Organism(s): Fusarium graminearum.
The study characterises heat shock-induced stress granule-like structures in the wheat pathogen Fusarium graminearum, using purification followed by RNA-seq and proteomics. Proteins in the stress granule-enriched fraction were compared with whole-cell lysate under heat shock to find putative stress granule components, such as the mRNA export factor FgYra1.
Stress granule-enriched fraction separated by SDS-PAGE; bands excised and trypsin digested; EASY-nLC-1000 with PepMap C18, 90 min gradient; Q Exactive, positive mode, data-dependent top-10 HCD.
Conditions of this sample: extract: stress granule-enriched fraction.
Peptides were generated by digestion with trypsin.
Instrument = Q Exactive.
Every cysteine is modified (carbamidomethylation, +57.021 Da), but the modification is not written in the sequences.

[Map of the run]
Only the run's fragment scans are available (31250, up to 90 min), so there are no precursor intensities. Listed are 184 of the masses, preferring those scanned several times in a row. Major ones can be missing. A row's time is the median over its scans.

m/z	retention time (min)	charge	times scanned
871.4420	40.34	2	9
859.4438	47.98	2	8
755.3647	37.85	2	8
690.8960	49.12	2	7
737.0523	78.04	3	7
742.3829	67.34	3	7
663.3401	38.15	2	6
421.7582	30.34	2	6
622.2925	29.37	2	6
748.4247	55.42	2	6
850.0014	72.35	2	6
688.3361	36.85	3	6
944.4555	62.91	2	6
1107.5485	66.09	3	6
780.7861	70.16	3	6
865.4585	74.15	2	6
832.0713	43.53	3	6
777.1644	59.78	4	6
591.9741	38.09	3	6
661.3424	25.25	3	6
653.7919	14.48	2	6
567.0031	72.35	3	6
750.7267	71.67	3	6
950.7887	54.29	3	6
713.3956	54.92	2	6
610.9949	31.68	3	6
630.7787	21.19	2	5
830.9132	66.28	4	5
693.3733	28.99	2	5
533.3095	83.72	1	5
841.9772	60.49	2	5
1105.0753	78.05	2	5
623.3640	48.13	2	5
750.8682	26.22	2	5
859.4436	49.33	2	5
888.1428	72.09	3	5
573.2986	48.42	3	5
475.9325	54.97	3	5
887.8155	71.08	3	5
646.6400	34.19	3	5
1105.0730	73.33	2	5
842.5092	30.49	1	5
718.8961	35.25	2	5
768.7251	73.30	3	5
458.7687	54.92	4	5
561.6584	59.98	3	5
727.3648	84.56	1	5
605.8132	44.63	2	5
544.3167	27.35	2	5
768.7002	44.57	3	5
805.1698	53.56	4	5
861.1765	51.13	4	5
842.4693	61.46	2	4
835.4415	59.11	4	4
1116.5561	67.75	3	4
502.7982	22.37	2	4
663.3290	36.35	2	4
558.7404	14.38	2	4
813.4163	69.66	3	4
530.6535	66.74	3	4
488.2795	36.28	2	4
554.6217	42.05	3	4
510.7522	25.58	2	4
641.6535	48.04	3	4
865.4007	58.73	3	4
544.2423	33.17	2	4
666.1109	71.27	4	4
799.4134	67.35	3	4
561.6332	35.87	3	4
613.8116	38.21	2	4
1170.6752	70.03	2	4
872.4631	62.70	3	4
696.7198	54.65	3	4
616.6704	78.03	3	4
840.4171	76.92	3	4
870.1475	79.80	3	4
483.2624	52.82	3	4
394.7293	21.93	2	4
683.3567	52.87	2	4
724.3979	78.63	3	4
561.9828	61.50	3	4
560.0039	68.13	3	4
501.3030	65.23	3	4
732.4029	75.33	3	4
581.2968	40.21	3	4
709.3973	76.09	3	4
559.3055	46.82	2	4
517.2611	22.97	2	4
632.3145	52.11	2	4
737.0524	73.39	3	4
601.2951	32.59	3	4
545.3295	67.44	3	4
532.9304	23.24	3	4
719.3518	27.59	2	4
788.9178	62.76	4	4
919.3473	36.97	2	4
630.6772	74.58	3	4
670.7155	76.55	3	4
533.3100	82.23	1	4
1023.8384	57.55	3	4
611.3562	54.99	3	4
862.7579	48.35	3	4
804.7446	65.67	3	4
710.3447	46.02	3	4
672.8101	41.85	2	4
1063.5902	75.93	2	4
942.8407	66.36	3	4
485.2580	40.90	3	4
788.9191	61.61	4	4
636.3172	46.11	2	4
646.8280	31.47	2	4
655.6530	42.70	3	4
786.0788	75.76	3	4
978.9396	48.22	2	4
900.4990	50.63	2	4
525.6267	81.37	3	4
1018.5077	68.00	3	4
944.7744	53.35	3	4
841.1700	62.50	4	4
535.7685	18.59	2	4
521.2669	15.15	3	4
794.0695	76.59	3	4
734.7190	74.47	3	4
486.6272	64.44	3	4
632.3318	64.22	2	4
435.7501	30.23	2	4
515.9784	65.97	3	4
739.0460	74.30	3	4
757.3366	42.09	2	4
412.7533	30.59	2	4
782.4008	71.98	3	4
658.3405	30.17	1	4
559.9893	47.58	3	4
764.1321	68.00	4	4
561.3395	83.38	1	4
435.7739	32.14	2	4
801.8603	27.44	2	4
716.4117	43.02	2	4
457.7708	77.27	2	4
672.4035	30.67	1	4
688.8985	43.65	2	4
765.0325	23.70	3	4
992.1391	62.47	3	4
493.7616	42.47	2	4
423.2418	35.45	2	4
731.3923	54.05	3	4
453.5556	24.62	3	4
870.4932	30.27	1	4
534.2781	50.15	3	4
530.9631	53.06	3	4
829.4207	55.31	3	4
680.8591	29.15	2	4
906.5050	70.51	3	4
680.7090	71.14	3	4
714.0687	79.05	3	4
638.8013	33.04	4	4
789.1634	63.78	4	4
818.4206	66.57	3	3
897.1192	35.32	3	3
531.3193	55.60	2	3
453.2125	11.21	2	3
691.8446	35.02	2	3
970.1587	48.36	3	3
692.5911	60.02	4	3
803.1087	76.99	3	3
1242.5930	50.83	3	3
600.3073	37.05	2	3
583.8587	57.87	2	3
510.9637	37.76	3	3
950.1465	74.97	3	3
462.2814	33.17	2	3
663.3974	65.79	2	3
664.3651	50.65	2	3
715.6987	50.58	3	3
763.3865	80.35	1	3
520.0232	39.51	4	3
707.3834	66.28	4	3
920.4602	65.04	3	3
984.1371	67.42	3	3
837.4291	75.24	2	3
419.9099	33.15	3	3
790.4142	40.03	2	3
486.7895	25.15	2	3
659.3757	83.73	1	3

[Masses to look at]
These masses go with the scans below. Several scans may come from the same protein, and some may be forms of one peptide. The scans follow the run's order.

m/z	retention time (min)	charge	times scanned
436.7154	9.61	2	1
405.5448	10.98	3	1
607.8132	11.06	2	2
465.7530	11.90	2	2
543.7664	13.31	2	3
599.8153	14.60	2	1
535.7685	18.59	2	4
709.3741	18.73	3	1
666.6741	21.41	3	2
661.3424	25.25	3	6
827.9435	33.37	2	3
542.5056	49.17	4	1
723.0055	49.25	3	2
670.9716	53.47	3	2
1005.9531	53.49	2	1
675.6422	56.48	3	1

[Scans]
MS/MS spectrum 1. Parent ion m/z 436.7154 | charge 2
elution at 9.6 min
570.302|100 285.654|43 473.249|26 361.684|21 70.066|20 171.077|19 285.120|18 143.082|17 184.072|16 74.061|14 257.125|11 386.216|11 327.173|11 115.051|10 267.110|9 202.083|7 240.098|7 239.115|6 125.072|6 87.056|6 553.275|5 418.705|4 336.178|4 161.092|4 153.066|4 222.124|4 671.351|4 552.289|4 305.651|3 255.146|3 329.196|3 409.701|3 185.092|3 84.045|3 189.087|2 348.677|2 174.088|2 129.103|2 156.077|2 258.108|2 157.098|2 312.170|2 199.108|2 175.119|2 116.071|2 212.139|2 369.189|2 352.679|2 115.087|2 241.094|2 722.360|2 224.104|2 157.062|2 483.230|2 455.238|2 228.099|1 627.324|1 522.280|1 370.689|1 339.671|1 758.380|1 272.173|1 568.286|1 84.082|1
Candidate sequences: {"GGSTPSGGPR": "99%"}
Ions assigned:
70.066: Imm-P
74.061: Imm-T
87.056: a2
115.051: b2
157.098: internal-PS-CO
161.092: internal-ST-CO
171.077: internal-ST-H2O
174.088: a3
175.119: y1
184.072: b3-H2O
185.092: internal-PS
189.087: internal-ST
199.108: internal-TP
202.083: b3
255.146: y2-NH3
272.173: y2
285.120: b4-H2O
285.654: y6^2
312.170: y3-NH3
327.173: y7-H2O^2
329.196: y3
336.178: y7^2
369.189: y4-NH3
370.689: y8-H2O^2
386.216: y4
455.238: y5-H2O
473.249: y5
552.289: y6-H2O
553.275: y6-NH3
570.302: y6
671.351: y7
758.380: y8

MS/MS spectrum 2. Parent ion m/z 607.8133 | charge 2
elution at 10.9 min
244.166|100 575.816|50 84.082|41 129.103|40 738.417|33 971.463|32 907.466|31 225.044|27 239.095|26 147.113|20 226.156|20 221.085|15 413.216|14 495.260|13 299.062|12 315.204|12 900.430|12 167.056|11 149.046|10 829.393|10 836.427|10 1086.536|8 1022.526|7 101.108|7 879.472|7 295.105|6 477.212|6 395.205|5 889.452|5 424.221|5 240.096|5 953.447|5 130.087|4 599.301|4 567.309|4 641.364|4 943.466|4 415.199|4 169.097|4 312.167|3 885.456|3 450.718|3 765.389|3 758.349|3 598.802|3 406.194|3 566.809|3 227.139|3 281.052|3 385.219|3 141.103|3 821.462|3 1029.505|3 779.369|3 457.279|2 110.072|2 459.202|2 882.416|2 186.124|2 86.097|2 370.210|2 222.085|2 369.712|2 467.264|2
Candidate sequences: {"KGGSM[+15.9949]PPSAAAPK": "99%"}
Ions assigned:
84.082: Imm-K-NH3
101.108: a1
129.103: y1-H2O
130.087: y1-NH3
147.113: y1
169.097: b2-NH3
186.124: b2
226.156: y2-H2O
227.139: y2-NH3
244.166: y2
312.167: b4-H2O
315.204: y3
369.712: y8^2
406.194: b9-H2O^2
413.216: b5-CH4SO
415.199: b9^2
424.221: internal-PPSAA
450.718: b10^2
457.279: y5
459.202: b5-H2O
477.212: b5
495.260: internal-PPSAAA
575.816: prec-CH4SO^2
599.301: prec-NH3^2
641.364: y7
738.417: y8
758.349: b8
765.389: b9-CH4SO
829.393: b9
836.427: b10-CH4SO
882.416: b10-H2O
885.456: y9
900.430: b10
907.466: b11-CH4SO
943.466: a11
953.447: b11-H2O
971.463: b11
1022.526: y12-CH4SO
1029.505: y11
1086.536: y12

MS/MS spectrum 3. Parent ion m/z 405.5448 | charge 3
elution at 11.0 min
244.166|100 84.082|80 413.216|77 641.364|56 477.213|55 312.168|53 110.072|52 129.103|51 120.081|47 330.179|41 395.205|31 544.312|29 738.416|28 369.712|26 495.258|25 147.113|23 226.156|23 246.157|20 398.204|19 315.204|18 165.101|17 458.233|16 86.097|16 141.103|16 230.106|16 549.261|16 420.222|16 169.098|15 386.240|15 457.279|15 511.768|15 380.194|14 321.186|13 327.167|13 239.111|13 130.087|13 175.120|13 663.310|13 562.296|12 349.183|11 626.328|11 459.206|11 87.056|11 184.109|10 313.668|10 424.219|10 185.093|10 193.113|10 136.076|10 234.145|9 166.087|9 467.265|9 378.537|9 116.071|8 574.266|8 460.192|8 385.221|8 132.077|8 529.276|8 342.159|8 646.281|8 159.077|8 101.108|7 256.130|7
The same neutral mass as scan 2, in a different charge state and at about the same time. Recurring here: scan 2's b5, y1, y2, y3, y5, y7, y8 and y8^2.
Candidate sequences: {"KGGSM[+15.9949]PPSAAAPK": "99%"}
Ions assigned:
84.082: Imm-K-NH3
101.108: a1
129.103: y1-H2O
130.087: y1-NH3
147.113: y1
159.077: internal-SA
169.098: b2-NH3
185.093: internal-PS
226.156: y2-H2O
230.106: b5-H2O^2
239.111: b5^2
244.166: y2
256.130: internal-PSA
312.168: b4-H2O
315.204: y3
321.186: y7^2
327.167: internal-PSAA
330.179: b4
369.712: y8^2
386.240: y4
398.204: internal-PSAAA
413.216: b5-CH4SO
424.219: internal-PPSAA
457.279: y5
459.206: b5-H2O
460.192: b5-NH3
477.213: b5
495.258: internal-PPSAAA
544.312: y6
574.266: b6
641.364: y7
738.416: y8

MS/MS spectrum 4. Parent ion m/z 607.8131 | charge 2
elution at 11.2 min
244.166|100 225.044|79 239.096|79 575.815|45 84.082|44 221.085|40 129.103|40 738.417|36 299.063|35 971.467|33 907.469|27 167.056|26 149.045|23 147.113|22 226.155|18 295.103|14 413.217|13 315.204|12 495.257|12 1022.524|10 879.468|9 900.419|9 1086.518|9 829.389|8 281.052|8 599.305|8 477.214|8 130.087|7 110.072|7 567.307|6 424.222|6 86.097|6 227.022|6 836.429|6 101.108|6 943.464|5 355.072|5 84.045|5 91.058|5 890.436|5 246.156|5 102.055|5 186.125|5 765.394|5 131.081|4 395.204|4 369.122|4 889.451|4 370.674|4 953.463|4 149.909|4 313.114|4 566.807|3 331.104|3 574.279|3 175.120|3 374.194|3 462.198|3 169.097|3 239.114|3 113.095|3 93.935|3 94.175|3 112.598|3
Same precursor as scan 2 and at about the same time. Shared peaks include scan 2's b2, b5, b9, b11, y1, y2, y3 and y8.
Candidate sequences: {"KGGSM[+15.9949]PPSAAAPK": "99%"}
Ions assigned:
84.082: Imm-K-NH3
101.108: a1
129.103: y1-H2O
130.087: y1-NH3
147.113: y1
169.097: b2-NH3
186.125: b2
226.155: y2-H2O
244.166: y2
315.204: y3
370.674: b8-H2O^2
413.217: b5-CH4SO
424.222: internal-PPSAA
477.214: b5
495.257: internal-PPSAAA
575.815: prec-CH4SO^2
599.305: prec-NH3^2
738.417: y8
765.394: b9-CH4SO
829.389: b9
836.429: b10-CH4SO
907.469: b11-CH4SO
943.464: a11
971.467: b11
1022.524: y12-CH4SO

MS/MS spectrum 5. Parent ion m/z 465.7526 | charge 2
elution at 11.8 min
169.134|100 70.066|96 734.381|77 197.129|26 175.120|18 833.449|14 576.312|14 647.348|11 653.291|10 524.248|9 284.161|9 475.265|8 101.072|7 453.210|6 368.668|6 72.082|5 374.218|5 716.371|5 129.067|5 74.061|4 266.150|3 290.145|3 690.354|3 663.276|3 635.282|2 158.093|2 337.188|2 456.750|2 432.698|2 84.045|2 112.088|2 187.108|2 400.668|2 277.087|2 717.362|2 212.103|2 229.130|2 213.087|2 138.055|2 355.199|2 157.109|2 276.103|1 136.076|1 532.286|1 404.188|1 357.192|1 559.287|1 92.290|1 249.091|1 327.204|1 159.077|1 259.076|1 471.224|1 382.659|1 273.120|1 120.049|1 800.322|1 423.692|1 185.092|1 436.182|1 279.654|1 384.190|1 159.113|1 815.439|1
Candidate sequences: {"PVSATTGAAR": "99%"}
Ions assigned:
70.066: Imm-P
72.082: Imm-V
74.061: Imm-T
101.072: internal-GA-CO
112.088: Imm-R-NH3
129.067: internal-GA
157.109: y1-H2O
158.093: y1-NH3
159.077: internal-SA
159.113: internal-VS-CO
169.134: a2
175.120: y1
187.108: internal-VS
197.129: b2
229.130: y2-NH3
266.150: b3-H2O
279.654: y6-H2O^2
284.161: b3
327.204: a4
337.188: b4-H2O
355.199: b4
357.192: y4-NH3
374.218: y4
456.750: prec-H2O^2
475.265: y5
559.287: y6-NH3
576.312: y6
647.348: y7
716.371: y8-H2O
734.381: y8
815.439: y9-H2O
833.449: y9

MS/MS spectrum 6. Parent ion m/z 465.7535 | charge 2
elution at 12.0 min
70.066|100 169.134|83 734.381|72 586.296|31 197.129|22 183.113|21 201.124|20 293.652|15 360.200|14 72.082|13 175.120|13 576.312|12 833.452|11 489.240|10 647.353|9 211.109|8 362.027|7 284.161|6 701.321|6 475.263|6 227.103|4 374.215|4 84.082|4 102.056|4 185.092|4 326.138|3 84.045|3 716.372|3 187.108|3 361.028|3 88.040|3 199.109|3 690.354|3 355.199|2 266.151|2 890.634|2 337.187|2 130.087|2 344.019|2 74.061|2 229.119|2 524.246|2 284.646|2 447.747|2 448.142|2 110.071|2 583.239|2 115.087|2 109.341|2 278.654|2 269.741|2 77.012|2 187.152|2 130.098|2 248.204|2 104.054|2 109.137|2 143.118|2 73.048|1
The same precursor as scan 5 and at about the same time. Recurring here: that scan's b4, y1, y4, y5, y6, y7, y8 and y9.
Candidate sequences: {"PVSATTGAAR": "99%"}
Ions assigned:
70.066: Imm-P
72.082: Imm-V
74.061: Imm-T
169.134: a2
175.120: y1
187.108: internal-VS
197.129: b2
266.151: b3-H2O
284.161: b3
337.187: b4-H2O
355.199: b4
374.215: y4
475.263: y5
576.312: y6
647.353: y7
716.372: y8-H2O
734.381: y8
833.452: y9

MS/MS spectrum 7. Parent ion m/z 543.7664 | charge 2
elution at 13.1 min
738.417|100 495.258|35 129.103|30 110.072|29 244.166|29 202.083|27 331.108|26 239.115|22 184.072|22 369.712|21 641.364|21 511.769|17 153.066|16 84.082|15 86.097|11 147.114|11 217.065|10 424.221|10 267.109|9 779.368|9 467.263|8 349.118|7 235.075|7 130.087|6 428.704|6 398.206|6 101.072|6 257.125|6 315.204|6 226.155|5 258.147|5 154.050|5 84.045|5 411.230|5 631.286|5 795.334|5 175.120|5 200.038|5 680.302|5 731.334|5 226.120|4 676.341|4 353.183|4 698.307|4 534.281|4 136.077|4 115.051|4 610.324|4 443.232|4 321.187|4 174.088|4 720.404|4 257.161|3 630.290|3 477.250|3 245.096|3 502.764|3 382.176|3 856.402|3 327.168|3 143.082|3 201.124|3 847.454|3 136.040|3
Against scan 4, the neutral mass is about 128.09 Da lighter. Shared peaks include scan 4's y1, y2, y3 and y8. Moved by the same mass: that scan's b5 to 349.118 (b4 here).
Candidate sequences: {"GGSM[+15.9949]PPSAAAPK": "99%"}
Ions assigned:
84.082: Imm-K-NH3
115.051: b2
129.103: y1-H2O
130.087: y1-NH3
143.082: internal-AA
147.114: y1
174.088: a3
184.072: b3-H2O
202.083: b3
217.065: internal-SM[+15.9949]-H2O
226.155: y2-H2O
235.075: internal-SM[+15.9949]
244.166: y2
245.096: internal-M[+15.9949]P
315.204: y3
321.187: y7^2
327.168: internal-PSAA
331.108: b4-H2O
349.118: b4
353.183: internal-PPSA
369.712: y8^2
382.176: b5-CH4SO
398.206: internal-PSAAA
411.230: y9-CH4SO^2
424.221: internal-PPSAA
443.232: y9^2
495.258: internal-PPSAAA
511.769: prec-CH4SO^2
641.364: y7
720.404: y8-H2O
738.417: y8
779.368: b10-CH4SO

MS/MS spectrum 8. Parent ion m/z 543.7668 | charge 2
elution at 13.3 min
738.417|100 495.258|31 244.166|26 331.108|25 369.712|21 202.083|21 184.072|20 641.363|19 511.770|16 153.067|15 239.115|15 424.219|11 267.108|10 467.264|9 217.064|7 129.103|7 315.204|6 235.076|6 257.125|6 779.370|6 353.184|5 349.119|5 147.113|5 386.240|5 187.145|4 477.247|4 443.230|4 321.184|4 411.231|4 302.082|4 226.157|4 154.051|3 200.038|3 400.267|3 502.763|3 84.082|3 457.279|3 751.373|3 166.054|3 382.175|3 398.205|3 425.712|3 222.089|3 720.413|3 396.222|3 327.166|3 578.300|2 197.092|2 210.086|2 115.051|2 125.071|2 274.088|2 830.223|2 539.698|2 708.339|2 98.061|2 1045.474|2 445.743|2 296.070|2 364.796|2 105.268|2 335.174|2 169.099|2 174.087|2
The same precursor as scan 7 and at about the same time. Shared peaks include scan 7's y1, y2, y3, y7, y7^2, y8, y8^2 and y9^2.
Candidate sequences: {"GGSM[+15.9949]PPSAAAPK": "99%"}
Ions assigned:
84.082: Imm-K-NH3
115.051: b2
129.103: y1-H2O
147.113: y1
169.099: internal-AP
174.087: a3
184.072: b3-H2O
202.083: b3
217.064: internal-SM[+15.9949]-H2O
226.157: y2-H2O
235.076: internal-SM[+15.9949]
244.166: y2
315.204: y3
321.184: y7^2
327.166: internal-PSAA
331.108: b4-H2O
349.119: b4
353.184: internal-PPSA
369.712: y8^2
382.175: b5-CH4SO
386.240: y4
398.205: internal-PSAAA
411.231: y9-CH4SO^2
424.219: internal-PPSAA
443.230: y9^2
457.279: y5
495.258: internal-PPSAAA
511.770: prec-CH4SO^2
641.363: y7
708.339: b9-CH4SO
720.413: y8-H2O
738.417: y8
779.370: b10-CH4SO

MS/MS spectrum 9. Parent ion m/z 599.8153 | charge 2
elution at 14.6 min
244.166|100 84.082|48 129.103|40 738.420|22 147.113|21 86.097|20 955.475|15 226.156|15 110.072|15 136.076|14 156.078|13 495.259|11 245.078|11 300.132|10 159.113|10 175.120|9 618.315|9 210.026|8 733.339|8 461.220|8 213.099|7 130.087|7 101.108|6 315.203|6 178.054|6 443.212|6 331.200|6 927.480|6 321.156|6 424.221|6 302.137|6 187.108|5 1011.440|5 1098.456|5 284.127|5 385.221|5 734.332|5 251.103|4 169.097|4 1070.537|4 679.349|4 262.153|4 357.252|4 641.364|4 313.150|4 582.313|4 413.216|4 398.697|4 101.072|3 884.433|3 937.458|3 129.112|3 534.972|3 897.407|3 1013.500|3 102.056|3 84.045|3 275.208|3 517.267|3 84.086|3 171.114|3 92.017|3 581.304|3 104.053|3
Against scan 4, the neutral mass is about 16.00 Da lighter. Recurring here: that scan's y1, y2, y3 and y8. Shifted by that mass: that scan's b5 to 461.220, b11 to 955.475.
Candidate sequences: {"KGGSMPPSAAAPK": "99%"}
Ions assigned:
84.082: Imm-K-NH3
101.108: a1
104.053: Imm-M
129.103: y1-H2O
130.087: y1-NH3
147.113: y1
169.097: b2-NH3
226.156: y2-H2O
244.166: y2
313.150: b4-NH3
315.203: y3
424.221: internal-PPSAA
443.212: b5-H2O
461.220: b5
495.259: internal-PPSAAA
641.364: y7
738.420: y8
884.433: b10
927.480: a11
937.458: b11-H2O
955.475: b11
1070.537: y12

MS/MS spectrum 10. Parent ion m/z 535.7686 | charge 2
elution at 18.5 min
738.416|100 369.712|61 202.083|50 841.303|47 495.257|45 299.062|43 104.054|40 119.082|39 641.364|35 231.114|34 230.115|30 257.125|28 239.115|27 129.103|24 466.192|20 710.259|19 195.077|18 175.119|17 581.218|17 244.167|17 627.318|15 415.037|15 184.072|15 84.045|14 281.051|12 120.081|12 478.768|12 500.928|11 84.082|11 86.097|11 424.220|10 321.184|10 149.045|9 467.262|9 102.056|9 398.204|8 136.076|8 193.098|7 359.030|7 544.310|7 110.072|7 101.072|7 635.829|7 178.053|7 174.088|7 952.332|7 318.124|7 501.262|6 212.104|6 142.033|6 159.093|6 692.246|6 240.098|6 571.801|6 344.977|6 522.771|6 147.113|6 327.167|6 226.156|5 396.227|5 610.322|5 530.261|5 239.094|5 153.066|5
Compared with scan 7, this peptide measures about 16.00 Da lighter. Recurring here: that scan's b3, y1, y2, y7, y7^2, y8 and y8^2.
Candidate sequences: {"GGSMPPSAAAPK": "99%"}
Ions assigned:
84.082: Imm-K-NH3
104.054: Imm-M
129.103: y1-H2O
147.113: y1
174.088: a3
184.072: b3-H2O
202.083: b3
212.104: internal-SAA-H2O
226.156: y2-H2O
230.115: internal-SAA
244.167: y2
321.184: y7^2
327.167: internal-PSAA
369.712: y8^2
398.204: internal-PSAAA
424.220: internal-PPSAA
495.257: internal-PPSAAA
544.310: y6
641.364: y7
738.416: y8

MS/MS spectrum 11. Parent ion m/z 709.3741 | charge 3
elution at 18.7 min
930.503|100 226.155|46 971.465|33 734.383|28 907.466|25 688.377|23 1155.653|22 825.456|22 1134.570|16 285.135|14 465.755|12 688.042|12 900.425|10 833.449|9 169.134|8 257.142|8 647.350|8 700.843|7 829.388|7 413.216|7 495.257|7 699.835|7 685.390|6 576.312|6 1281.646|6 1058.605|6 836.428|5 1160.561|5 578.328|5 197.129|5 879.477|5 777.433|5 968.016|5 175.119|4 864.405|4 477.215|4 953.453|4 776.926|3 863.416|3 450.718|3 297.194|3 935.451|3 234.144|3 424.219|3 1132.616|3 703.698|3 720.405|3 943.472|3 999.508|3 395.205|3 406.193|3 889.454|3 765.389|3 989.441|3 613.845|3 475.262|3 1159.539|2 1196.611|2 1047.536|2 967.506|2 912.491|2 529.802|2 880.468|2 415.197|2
Compared with scan 3, this peptide measures about 911.49 Da heavier. The peaks in common include scan 3's b5. Shifted by that mass, divided by the ion's charge: that scan's y1 to 1058.605 (y11 here), y2 to 1155.653 (y12 here), y7^2 to 776.926 (y17^2 here), y8^2 to 825.456 (y18^2 here).
Candidate sequences: {"KGGSM[+15.9949]PPSAAAPKPVSATTGAAR": "99%"}
Ions assigned:
169.134: internal-PV-CO
175.119: y1
197.129: internal-PV
226.155: internal-PK
297.194: internal-APK
406.193: b9-H2O^2
413.216: b5-CH4SO
415.197: b9^2
424.219: internal-PPSAA
450.718: b10^2
465.755: y10^2
475.262: y5
477.215: b5
495.257: internal-PPSAAA
529.802: y11^2
576.312: y6
578.328: y12^2
613.845: y13^2
647.350: y7
688.042: prec-CH4SO^3
688.377: prec-CH4SO^3 iso1
703.698: prec-NH3^3
734.383: y8
765.389: b9-CH4SO
776.926: y17^2
777.433: y17^2 iso1
825.456: y18^2
829.388: b9
833.449: y9
836.428: b10-CH4SO
900.425: b10
907.466: b11-CH4SO
912.491: y10-H2O
930.503: y10
943.472: a11
953.453: b11-H2O
967.506: b22-H2O^2
968.016: b22-H2O^2 iso1
971.465: b11
999.508: y22^2
1058.605: y11
1132.616: b13-CH4SO
1155.653: y12
1196.611: b13

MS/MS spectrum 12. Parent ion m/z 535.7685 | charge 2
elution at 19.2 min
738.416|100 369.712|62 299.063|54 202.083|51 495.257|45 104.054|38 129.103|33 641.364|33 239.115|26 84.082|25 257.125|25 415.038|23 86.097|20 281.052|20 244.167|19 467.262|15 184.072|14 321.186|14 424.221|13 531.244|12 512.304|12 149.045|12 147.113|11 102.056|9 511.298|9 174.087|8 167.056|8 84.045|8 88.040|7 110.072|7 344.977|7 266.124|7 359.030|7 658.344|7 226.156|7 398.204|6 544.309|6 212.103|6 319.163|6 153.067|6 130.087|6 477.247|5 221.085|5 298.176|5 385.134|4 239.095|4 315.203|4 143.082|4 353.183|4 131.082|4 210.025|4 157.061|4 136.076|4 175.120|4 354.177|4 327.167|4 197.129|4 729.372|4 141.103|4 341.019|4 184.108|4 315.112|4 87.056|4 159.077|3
The same precursor as scan 10. The peaks in common include scan 10's b3, y1, y2, y6, y7, y7^2, y8 and y8^2.
Candidate sequences: {"GGSMPPSAAAPK": "99%"}
Ions assigned:
84.082: Imm-K-NH3
87.056: a2
104.054: Imm-M
129.103: y1-H2O
130.087: y1-NH3
131.082: internal-SA-CO
143.082: internal-AA
147.113: y1
159.077: internal-SA
174.087: a3
184.072: b3-H2O
202.083: b3
226.156: y2-H2O
244.167: y2
298.176: y3-NH3
315.112: b4-H2O
315.203: y3
321.186: y7^2
327.167: internal-PSAA
353.183: internal-PPSA
369.712: y8^2
398.204: internal-PSAAA
424.221: internal-PPSAA
495.257: internal-PPSAAA
544.309: y6
641.364: y7
738.416: y8

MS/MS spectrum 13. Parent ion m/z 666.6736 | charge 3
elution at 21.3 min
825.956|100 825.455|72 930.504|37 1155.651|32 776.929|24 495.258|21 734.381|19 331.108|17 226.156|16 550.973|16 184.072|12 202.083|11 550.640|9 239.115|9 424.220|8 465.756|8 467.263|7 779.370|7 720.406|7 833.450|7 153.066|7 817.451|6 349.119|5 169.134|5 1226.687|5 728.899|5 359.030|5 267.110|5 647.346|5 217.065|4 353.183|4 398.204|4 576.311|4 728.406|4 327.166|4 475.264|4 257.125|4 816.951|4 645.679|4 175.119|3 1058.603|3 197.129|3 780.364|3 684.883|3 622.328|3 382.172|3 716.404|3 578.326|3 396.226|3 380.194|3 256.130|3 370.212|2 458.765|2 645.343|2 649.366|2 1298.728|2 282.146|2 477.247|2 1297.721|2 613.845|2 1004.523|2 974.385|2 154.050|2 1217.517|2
Compared with scan 11, the neutral mass is about 128.10 Da lighter. The peaks in common include that scan's y10, y10^2, y11, y12, y12^2, y13^2, y17^2 and y18^2. Moved by the same mass: that scan's b5 to 349.119 (b4 here).
Candidate sequences: {"GGSM[+15.9949]PPSAAAPKPVSATTGAAR": "99%"}
Ions assigned:
169.134: internal-PV-CO
175.119: y1
184.072: b3-H2O
197.129: internal-PV
202.083: b3
226.156: internal-PK
256.130: internal-PSA
282.146: internal-PPS
327.166: internal-PSAA
331.108: b4-H2O
349.119: b4
353.183: internal-PPSA
382.172: b5-CH4SO
398.204: internal-PSAAA
424.220: internal-PPSAA
465.756: y10^2
475.264: y5
495.258: internal-PPSAAA
576.311: y6
578.326: y12^2
613.845: y13^2
645.343: prec-CH4SO^3
645.679: prec-CH4SO^3 iso1
647.346: y7
649.366: y14^2
684.883: y15^2
728.406: y16^2
734.381: y8
776.929: y17^2
779.370: b10-CH4SO
825.455: y18^2
825.956: y18^2 iso1
833.450: y9
930.504: y10
1004.523: b12-CH4SO
1058.603: y11
1155.651: y12
1226.687: y13
1297.721: y14
1298.728: y14 iso1

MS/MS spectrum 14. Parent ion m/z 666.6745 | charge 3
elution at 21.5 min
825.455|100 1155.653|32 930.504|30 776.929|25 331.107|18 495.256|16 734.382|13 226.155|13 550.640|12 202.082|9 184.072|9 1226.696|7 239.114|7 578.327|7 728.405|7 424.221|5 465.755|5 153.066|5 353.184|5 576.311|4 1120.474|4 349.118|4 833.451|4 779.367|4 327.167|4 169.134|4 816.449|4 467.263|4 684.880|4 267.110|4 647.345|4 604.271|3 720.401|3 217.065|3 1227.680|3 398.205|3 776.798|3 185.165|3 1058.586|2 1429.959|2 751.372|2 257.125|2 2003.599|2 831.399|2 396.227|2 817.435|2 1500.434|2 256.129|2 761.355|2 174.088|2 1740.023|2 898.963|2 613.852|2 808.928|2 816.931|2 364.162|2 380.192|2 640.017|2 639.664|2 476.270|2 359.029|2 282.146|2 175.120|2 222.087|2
Same precursor as scan 13 and at about the same time. Recurring here: scan 13's y12, y12^2, y13, y13^2, y15^2, y16^2, y17^2 and y18^2.
Candidate sequences: {"GGSM[+15.9949]PPSAAAPKPVSATTGAAR": "99%"}
Ions assigned:
174.088: a3
175.120: y1
184.072: b3-H2O
202.082: b3
226.155: internal-PK
256.129: internal-PSA
282.146: internal-PPS
327.167: internal-PSAA
331.107: b4-H2O
349.118: b4
353.184: internal-PPSA
398.205: internal-PSAAA
424.221: internal-PPSAA
465.755: y10^2
495.256: internal-PPSAAA
576.311: y6
578.327: y12^2
613.852: y13^2
647.345: y7
684.880: y15^2
728.405: y16^2
734.382: y8
776.929: y17^2
779.367: b10-CH4SO
816.449: y18-H2O^2
825.455: y18^2
833.451: y9
898.963: y19^2
930.504: y10
1155.653: y12
1226.696: y13

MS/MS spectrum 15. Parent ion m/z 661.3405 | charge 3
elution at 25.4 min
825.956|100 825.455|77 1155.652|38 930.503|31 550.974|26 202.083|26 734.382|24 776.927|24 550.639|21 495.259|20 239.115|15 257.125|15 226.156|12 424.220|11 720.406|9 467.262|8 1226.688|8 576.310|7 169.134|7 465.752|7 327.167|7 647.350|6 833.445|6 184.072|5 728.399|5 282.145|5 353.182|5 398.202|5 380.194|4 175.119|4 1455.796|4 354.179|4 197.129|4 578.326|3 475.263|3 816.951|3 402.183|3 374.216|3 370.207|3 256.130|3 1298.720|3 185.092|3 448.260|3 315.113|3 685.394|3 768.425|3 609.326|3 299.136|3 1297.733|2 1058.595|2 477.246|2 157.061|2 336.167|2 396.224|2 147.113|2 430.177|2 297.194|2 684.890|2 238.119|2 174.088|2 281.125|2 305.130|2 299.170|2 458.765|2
Against scan 13, this peptide measures about 16.00 Da lighter. Shared peaks include that scan's y12, y12^2, y13, y14, y15^2, y16^2, y17^2 and y18^2.
Candidate sequences: {"GGSMPPSAAAPKPVSATTGAAR": "99%"}
Ions assigned:
169.134: internal-PV-CO
174.088: a3
175.119: y1
184.072: b3-H2O
185.092: internal-PS
197.129: internal-PV
202.083: b3
226.156: internal-PK
238.119: internal-PSA-H2O
256.130: internal-PSA
282.145: internal-PPS
297.194: internal-APK
315.113: b4-H2O
327.167: internal-PSAA
353.182: internal-PPSA
374.216: y4
398.202: internal-PSAAA
402.183: a5
424.220: internal-PPSAA
430.177: b5
465.752: y10^2
475.263: y5
495.259: internal-PPSAAA
576.310: y6
578.326: y12^2
647.350: y7
684.890: y15^2
685.394: y15^2 iso1
728.399: y16^2
734.382: y8
776.927: y17^2
825.455: y18^2
825.956: y18^2 iso1
833.445: y9
930.503: y10
1058.595: y11
1155.652: y12
1226.688: y13
1297.733: y14
1455.796: y16

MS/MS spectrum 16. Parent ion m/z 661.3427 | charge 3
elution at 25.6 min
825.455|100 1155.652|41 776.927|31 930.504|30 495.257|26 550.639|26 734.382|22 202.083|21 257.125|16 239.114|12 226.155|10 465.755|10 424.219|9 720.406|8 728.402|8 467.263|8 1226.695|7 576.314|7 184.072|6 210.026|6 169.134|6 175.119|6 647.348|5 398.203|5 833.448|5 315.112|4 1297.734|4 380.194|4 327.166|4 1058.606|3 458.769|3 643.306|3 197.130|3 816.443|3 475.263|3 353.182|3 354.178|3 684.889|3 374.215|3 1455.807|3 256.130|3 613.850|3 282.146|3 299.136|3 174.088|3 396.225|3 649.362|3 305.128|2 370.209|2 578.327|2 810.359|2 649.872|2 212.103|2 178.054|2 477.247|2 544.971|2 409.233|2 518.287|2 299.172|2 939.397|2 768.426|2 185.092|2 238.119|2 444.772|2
The same precursor as scan 15 and at about the same time. The peaks in common include scan 15's y12^2, y13, y14, y15^2, y16, y16^2, y17^2 and y18^2.
Candidate sequences: {"GGSMPPSAAAPKPVSATTGAAR": "99%"}
Ions assigned:
169.134: internal-PV-CO
174.088: a3
175.119: y1
184.072: b3-H2O
185.092: internal-PS
197.130: internal-PV
202.083: b3
226.155: internal-PK
238.119: internal-PSA-H2O
256.130: internal-PSA
282.146: internal-PPS
315.112: b4-H2O
327.166: internal-PSAA
353.182: internal-PPSA
374.215: y4
398.203: internal-PSAAA
424.219: internal-PPSAA
465.755: y10^2
475.263: y5
495.257: internal-PPSAAA
576.314: y6
578.327: y12^2
613.850: y13^2
647.348: y7
649.362: y14^2
684.889: y15^2
728.402: y16^2
734.382: y8
768.426: y17-NH3^2
776.927: y17^2
816.443: y18-H2O^2
825.455: y18^2
833.448: y9
930.504: y10
1058.606: y11
1155.652: y12
1226.695: y13
1297.734: y14
1455.807: y16

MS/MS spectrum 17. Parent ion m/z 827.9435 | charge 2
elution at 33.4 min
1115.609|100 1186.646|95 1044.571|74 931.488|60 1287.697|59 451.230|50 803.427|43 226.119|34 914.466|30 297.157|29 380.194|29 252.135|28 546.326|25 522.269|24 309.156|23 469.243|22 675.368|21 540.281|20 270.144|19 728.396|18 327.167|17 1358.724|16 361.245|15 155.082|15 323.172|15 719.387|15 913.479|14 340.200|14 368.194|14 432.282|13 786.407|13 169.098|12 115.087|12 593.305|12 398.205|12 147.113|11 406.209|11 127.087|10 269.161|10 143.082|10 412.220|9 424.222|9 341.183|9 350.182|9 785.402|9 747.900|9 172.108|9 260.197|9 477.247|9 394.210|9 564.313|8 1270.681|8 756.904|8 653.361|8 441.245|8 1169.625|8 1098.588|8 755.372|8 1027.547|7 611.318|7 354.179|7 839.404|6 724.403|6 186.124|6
Candidate sequences: {"AAGPATAALQQENATLK": "99%"}
Ions assigned:
115.087: a2
127.087: internal-GP-CO
143.082: b2
147.113: y1
155.082: internal-GP
169.098: internal-PA
172.108: a3
226.119: internal-AGP
252.135: internal-PAT-H2O
260.197: y2
269.161: a4
270.144: internal-PAT
297.157: b4
327.167: internal-GPAT
340.200: a5
341.183: internal-PATA
350.182: b5-H2O
361.245: y3
368.194: b5
412.220: internal-PATAA
432.282: y4
441.245: a6
451.230: b6-H2O
469.243: b6
522.269: b7-H2O
540.281: b7
546.326: y5
593.305: b8-H2O
611.318: b8
675.368: y6
719.387: y14-H2O^2
724.403: b9
728.396: y14^2
747.900: y15-H2O^2
756.904: y15^2
786.407: y7-NH3
803.427: y7
913.479: y8-H2O
914.466: y8-NH3
931.488: y8
1027.547: y9-NH3
1044.571: y9
1098.588: y10-NH3
1115.609: y10
1169.625: y11-NH3
1186.646: y11
1270.681: y12-NH3
1287.697: y12
1358.724: y13

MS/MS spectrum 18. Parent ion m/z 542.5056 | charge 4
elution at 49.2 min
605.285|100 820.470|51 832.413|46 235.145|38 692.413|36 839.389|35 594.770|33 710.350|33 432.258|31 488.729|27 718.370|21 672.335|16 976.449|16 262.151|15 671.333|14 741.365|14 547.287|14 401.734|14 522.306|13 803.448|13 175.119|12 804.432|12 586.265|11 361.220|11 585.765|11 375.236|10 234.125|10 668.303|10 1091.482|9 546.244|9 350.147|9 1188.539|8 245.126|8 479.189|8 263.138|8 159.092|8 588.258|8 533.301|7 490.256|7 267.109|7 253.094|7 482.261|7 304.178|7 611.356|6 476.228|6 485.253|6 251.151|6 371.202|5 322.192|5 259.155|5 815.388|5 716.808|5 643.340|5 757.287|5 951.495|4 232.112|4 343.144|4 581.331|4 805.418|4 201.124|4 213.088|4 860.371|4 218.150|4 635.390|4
Candidate sequences: {"RFWDLNFPDHEYDAVSR": "99%"}
Ions assigned:
159.092: Imm-W
175.119: y1
213.088: internal-PD
245.126: y2-NH3
253.094: internal-DH
262.151: y2
267.109: internal-HE
304.178: b2
350.147: internal-PDH
361.220: y3
432.258: y4
479.189: internal-PDHE
488.729: y8^2
490.256: b3
546.244: y9^2
547.287: y5
585.765: y10-H2O^2
586.265: y10-H2O^2 iso1
588.258: b4-NH3
594.770: y10^2
605.285: b4
668.303: y11^2
710.350: y6
716.808: y12-NH3^2
718.370: b5
815.388: b6-NH3
832.413: b6
839.389: y7
976.449: y8
1091.482: y9
1188.539: y10

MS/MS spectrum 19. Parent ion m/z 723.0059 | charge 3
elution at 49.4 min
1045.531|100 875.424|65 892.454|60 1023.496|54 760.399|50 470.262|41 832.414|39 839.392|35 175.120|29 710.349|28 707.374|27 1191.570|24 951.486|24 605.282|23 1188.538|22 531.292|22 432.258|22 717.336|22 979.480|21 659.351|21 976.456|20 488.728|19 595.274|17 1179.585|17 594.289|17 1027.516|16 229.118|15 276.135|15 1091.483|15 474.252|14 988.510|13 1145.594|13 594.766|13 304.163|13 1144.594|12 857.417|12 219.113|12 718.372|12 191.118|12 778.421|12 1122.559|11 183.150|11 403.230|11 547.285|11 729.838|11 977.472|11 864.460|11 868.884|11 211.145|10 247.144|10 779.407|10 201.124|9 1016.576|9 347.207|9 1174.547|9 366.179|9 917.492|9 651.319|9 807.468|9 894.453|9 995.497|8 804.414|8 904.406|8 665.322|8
The same neutral mass as scan 18, in a different charge state and at about the same time. Shared peaks include that scan's y5, y6, y7, y8, y8^2, y9, y10 and y10^2.
Candidate sequences: {"RFWDLNFPDHEYDAVSR": "99%"}
Ions assigned:
175.120: y1
432.258: y4
488.728: y8^2
547.285: y5
594.766: y10^2
605.282: b4
710.349: y6
717.336: prec-NH3^3
718.372: b5
804.414: a6
832.414: b6
839.392: y7
951.486: a7
976.456: y8
979.480: b7
1091.483: y9
1174.547: b9-NH3
1188.538: y10
1191.570: b9

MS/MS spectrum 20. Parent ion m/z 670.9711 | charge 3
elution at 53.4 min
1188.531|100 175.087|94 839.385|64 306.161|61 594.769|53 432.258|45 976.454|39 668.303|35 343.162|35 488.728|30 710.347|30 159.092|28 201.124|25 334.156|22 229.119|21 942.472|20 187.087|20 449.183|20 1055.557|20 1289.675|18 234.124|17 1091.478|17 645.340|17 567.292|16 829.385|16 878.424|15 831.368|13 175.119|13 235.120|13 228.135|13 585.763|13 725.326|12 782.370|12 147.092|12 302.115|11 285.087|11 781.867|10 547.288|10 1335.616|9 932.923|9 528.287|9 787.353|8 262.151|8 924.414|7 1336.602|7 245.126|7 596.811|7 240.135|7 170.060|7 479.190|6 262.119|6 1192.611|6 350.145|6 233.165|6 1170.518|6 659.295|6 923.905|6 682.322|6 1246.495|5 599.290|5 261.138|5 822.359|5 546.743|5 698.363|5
Compared with scan 18, the neutral mass is about 156.10 Da lighter. The peaks in common include scan 18's y6, y7, y8, y8^2, y9, y10, y10^2 and y11^2. Shifted by that mass: scan 18's b3 to 334.156 (b2 here), b4 to 449.183 (b3 here).
Candidate sequences: {"FWDLNFPDHEYDAVSR": "99%"}
Ions assigned:
159.092: Imm-W
175.119: y1
201.124: internal-DL-CO
228.135: internal-LN
229.119: internal-DL
234.124: internal-NF-CO
245.126: y2-NH3
262.119: internal-NF
262.151: y2
302.115: internal-WD
306.161: a2
334.156: b2
343.162: internal-DLN
350.145: internal-PDH
432.258: y4
449.183: b3
479.190: internal-PDHE
488.728: y8^2
547.288: y5
585.763: y10-H2O^2
594.769: y10^2
668.303: y11^2
710.347: y6
725.326: y12^2
781.867: y13^2
782.370: y13^2 iso1
822.359: y7-NH3
839.385: y7
923.905: y15-NH3^2
924.414: y15-NH3^2 iso1
976.454: y8
1091.478: y9
1170.518: y10-H2O
1188.531: y10
Probably mixed in: GTVSESYPHLIFDGFTSR [z=3] - y5 567.292, y7 829.385, y8 942.472, y9 1055.557, y10 1192.611

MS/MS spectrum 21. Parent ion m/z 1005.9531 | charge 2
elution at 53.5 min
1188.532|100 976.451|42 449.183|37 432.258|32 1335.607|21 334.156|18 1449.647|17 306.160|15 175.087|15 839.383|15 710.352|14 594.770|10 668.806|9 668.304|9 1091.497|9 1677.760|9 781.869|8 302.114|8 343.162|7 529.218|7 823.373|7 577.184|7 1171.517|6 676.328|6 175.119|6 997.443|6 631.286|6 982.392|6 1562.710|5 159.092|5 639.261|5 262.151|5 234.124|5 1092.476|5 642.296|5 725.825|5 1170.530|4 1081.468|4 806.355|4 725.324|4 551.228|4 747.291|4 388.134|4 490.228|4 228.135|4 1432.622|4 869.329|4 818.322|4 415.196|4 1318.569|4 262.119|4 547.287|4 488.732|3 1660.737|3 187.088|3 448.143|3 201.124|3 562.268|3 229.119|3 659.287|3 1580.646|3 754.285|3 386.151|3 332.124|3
The same neutral mass as scan 20, in a different charge state and at about the same time. The peaks in common include scan 20's y7, y8, y8^2, y10, y10^2, y11^2, y12^2 and y13^2.
Candidate sequences: {"FWDLNFPDHEYDAVSR": "99%"}
Ions assigned:
159.092: Imm-W
175.119: y1
201.124: internal-DL-CO
228.135: internal-LN
229.119: internal-DL
234.124: internal-NF-CO
262.119: internal-NF
262.151: y2
302.114: internal-WD
306.160: a2
334.156: b2
343.162: internal-DLN
415.196: internal-WDL
432.258: y4
449.183: b3
488.732: y8^2
490.228: internal-DLNF
547.287: y5
562.268: b4
594.770: y10^2
659.287: b5-NH3
668.304: y11^2
668.806: y11^2 iso1
710.352: y6
725.324: y12^2
725.825: y12^2 iso1
781.869: y13^2
806.355: b6-NH3
823.373: b6
839.383: y7
976.451: y8
997.443: prec-NH3^2
1170.530: y10-H2O
1171.517: y10-NH3
1188.532: y10
1318.569: y11-NH3
1335.607: y11
1432.622: y12-NH3
1449.647: y12
1562.710: y13
1660.737: y14-NH3
1677.760: y14

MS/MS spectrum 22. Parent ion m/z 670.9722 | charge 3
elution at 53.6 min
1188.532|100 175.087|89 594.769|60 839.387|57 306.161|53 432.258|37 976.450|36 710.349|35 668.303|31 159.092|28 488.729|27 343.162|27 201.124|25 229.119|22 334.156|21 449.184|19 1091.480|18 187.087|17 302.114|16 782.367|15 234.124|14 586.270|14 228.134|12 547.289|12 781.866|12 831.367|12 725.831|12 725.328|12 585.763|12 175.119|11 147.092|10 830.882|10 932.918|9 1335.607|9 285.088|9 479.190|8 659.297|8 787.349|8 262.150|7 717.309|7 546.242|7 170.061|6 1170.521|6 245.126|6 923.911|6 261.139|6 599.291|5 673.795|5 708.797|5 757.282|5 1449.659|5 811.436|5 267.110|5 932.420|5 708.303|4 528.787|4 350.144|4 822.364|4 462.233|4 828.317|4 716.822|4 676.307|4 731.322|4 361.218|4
The same neutral mass as scan 21, at another charge and at about the same time. Shared peaks include that scan's y8, y8^2, y10, y10^2, y11, y11^2, y12^2 and y13^2.
Candidate sequences: {"FWDLNFPDHEYDAVSR": "99%"}
Ions assigned:
159.092: Imm-W
175.119: y1
201.124: internal-DL-CO
228.134: internal-LN
229.119: internal-DL
245.126: y2-NH3
262.150: y2
267.110: internal-HE
302.114: internal-WD
306.161: a2
334.156: b2
343.162: internal-DLN
350.144: internal-PDH
361.218: y3
432.258: y4
449.184: b3
479.190: internal-PDHE
488.729: y8^2
546.242: y9^2
547.289: y5
585.763: y10-H2O^2
586.270: y10-H2O^2 iso1
594.769: y10^2
659.297: y11-H2O^2
668.303: y11^2
676.307: b5
710.349: y6
725.328: y12^2
725.831: y12^2 iso1
757.282: internal-PDHEYD
781.866: y13^2
782.367: y13^2 iso1
822.364: y7-NH3
839.387: y7
923.911: y15-NH3^2
932.420: y15^2
932.918: y15^2 iso1
976.450: y8
1091.480: y9
1170.521: y10-H2O
1188.532: y10
1335.607: y11

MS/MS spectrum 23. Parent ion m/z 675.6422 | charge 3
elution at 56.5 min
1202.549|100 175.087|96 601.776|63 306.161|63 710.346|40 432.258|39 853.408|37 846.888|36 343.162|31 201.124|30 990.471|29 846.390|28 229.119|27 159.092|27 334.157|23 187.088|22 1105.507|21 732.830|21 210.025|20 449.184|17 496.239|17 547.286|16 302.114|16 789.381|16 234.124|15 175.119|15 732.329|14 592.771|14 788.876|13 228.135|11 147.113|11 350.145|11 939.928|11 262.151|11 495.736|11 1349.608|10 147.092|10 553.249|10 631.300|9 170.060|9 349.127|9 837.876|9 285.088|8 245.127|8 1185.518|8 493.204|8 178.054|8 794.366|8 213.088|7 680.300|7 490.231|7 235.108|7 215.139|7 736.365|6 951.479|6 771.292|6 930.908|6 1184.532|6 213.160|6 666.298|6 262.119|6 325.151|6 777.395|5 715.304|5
Against scan 22, the neutral mass is about 14.01 Da heavier. Shared peaks include that scan's b2, b3, y1, y2, y4, y5 and y6. Shifted by that mass, divided by the ion's charge: scan 22's y7 to 853.408, y8 to 990.471, y8^2 to 495.736, y9 to 1105.507, y9^2 to 553.249.
Candidate sequences: {"FWDLNFPDHE[+14.0157]YDAVSR": "90%"}
Ions assigned:
159.092: Imm-W
175.119: y1
201.124: internal-DL-CO
213.088: internal-PD
228.135: internal-LN
229.119: internal-DL
234.124: internal-NF-CO
245.127: y2-NH3
262.119: internal-NF
262.151: y2
302.114: internal-WD
306.161: a2
334.157: b2
343.162: internal-DLN
350.145: internal-PDH
432.258: y4
449.184: b3
490.231: internal-DLNF
493.204: internal-PDHE[+14.0157]
495.736: y8^2
547.286: y5
553.249: y9^2
592.771: y10-H2O^2
601.776: y10^2
666.298: y11-H2O^2
710.346: y6
732.329: y12^2
732.830: y12^2 iso1
771.292: internal-PDHE[+14.0157]YD
788.876: y13^2
789.381: y13^2 iso1
837.876: y14-NH3^2
846.390: y14^2
846.888: y14^2 iso1
853.408: y7
930.908: y15-NH3^2
990.471: y8
1105.507: y9
1184.532: y10-H2O
1185.518: y10-NH3
1202.549: y10
1349.608: y11

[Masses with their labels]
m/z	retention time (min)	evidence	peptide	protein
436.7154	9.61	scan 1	GGSTPSGGPR	End binding 1 protein (A0A1B0P444)
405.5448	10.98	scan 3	KGGSM[+15.9949]PPSAAAPK	End binding 1 protein (A0A1B0P444)
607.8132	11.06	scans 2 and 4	KGGSM[+15.9949]PPSAAAPK	End binding 1 protein (A0A1B0P444)
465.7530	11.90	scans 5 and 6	PVSATTGAAR	End binding 1 protein (A0A1B0P444)
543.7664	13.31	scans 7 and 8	GGSM[+15.9949]PPSAAAPK	End binding 1 protein (A0A1B0P444)
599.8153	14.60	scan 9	KGGSMPPSAAAPK	End binding 1 protein (A0A1B0P444)
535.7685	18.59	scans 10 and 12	GGSMPPSAAAPK	End binding 1 protein (A0A1B0P444)
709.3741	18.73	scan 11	KGGSM[+15.9949]PPSAAAPKPVSATTGAAR	End binding 1 protein (A0A1B0P444)
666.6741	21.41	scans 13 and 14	GGSM[+15.9949]PPSAAAPKPVSATTGAAR	End binding 1 protein (A0A1B0P444)
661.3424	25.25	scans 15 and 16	GGSMPPSAAAPKPVSATTGAAR	End binding 1 protein (A0A1B0P444)
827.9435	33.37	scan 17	AAGPATAALQQENATLK	End binding 1 protein (A0A1B0P444)
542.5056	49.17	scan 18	RFWDLNFPDHEYDAVSR	End binding 1 protein (A0A1B0P444)
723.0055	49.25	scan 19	RFWDLNFPDHEYDAVSR	End binding 1 protein (A0A1B0P444)
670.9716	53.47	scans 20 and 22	FWDLNFPDHEYDAVSR	End binding 1 protein (A0A1B0P444)
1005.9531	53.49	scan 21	FWDLNFPDHEYDAVSR	End binding 1 protein (A0A1B0P444)
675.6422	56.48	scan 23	FWDLNFPDHE[+14.0157]YDAVSR	End binding 1 protein (A0A1B0P444)

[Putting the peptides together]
- Scans 1, 2, 3, 4, 5, 6, 7, 8, 9, 10, 11, 12, 13, 14, 15, 16, 17, 18, 19, 20, 21, 22 and 23: 9 peptides of End binding 1 protein (FUG_LOCUS103818, A0A1B0P444, Gibberella zeae). These scans cover residues 100-116, 118-140, 142-151 and 155-171 of its 241 residues.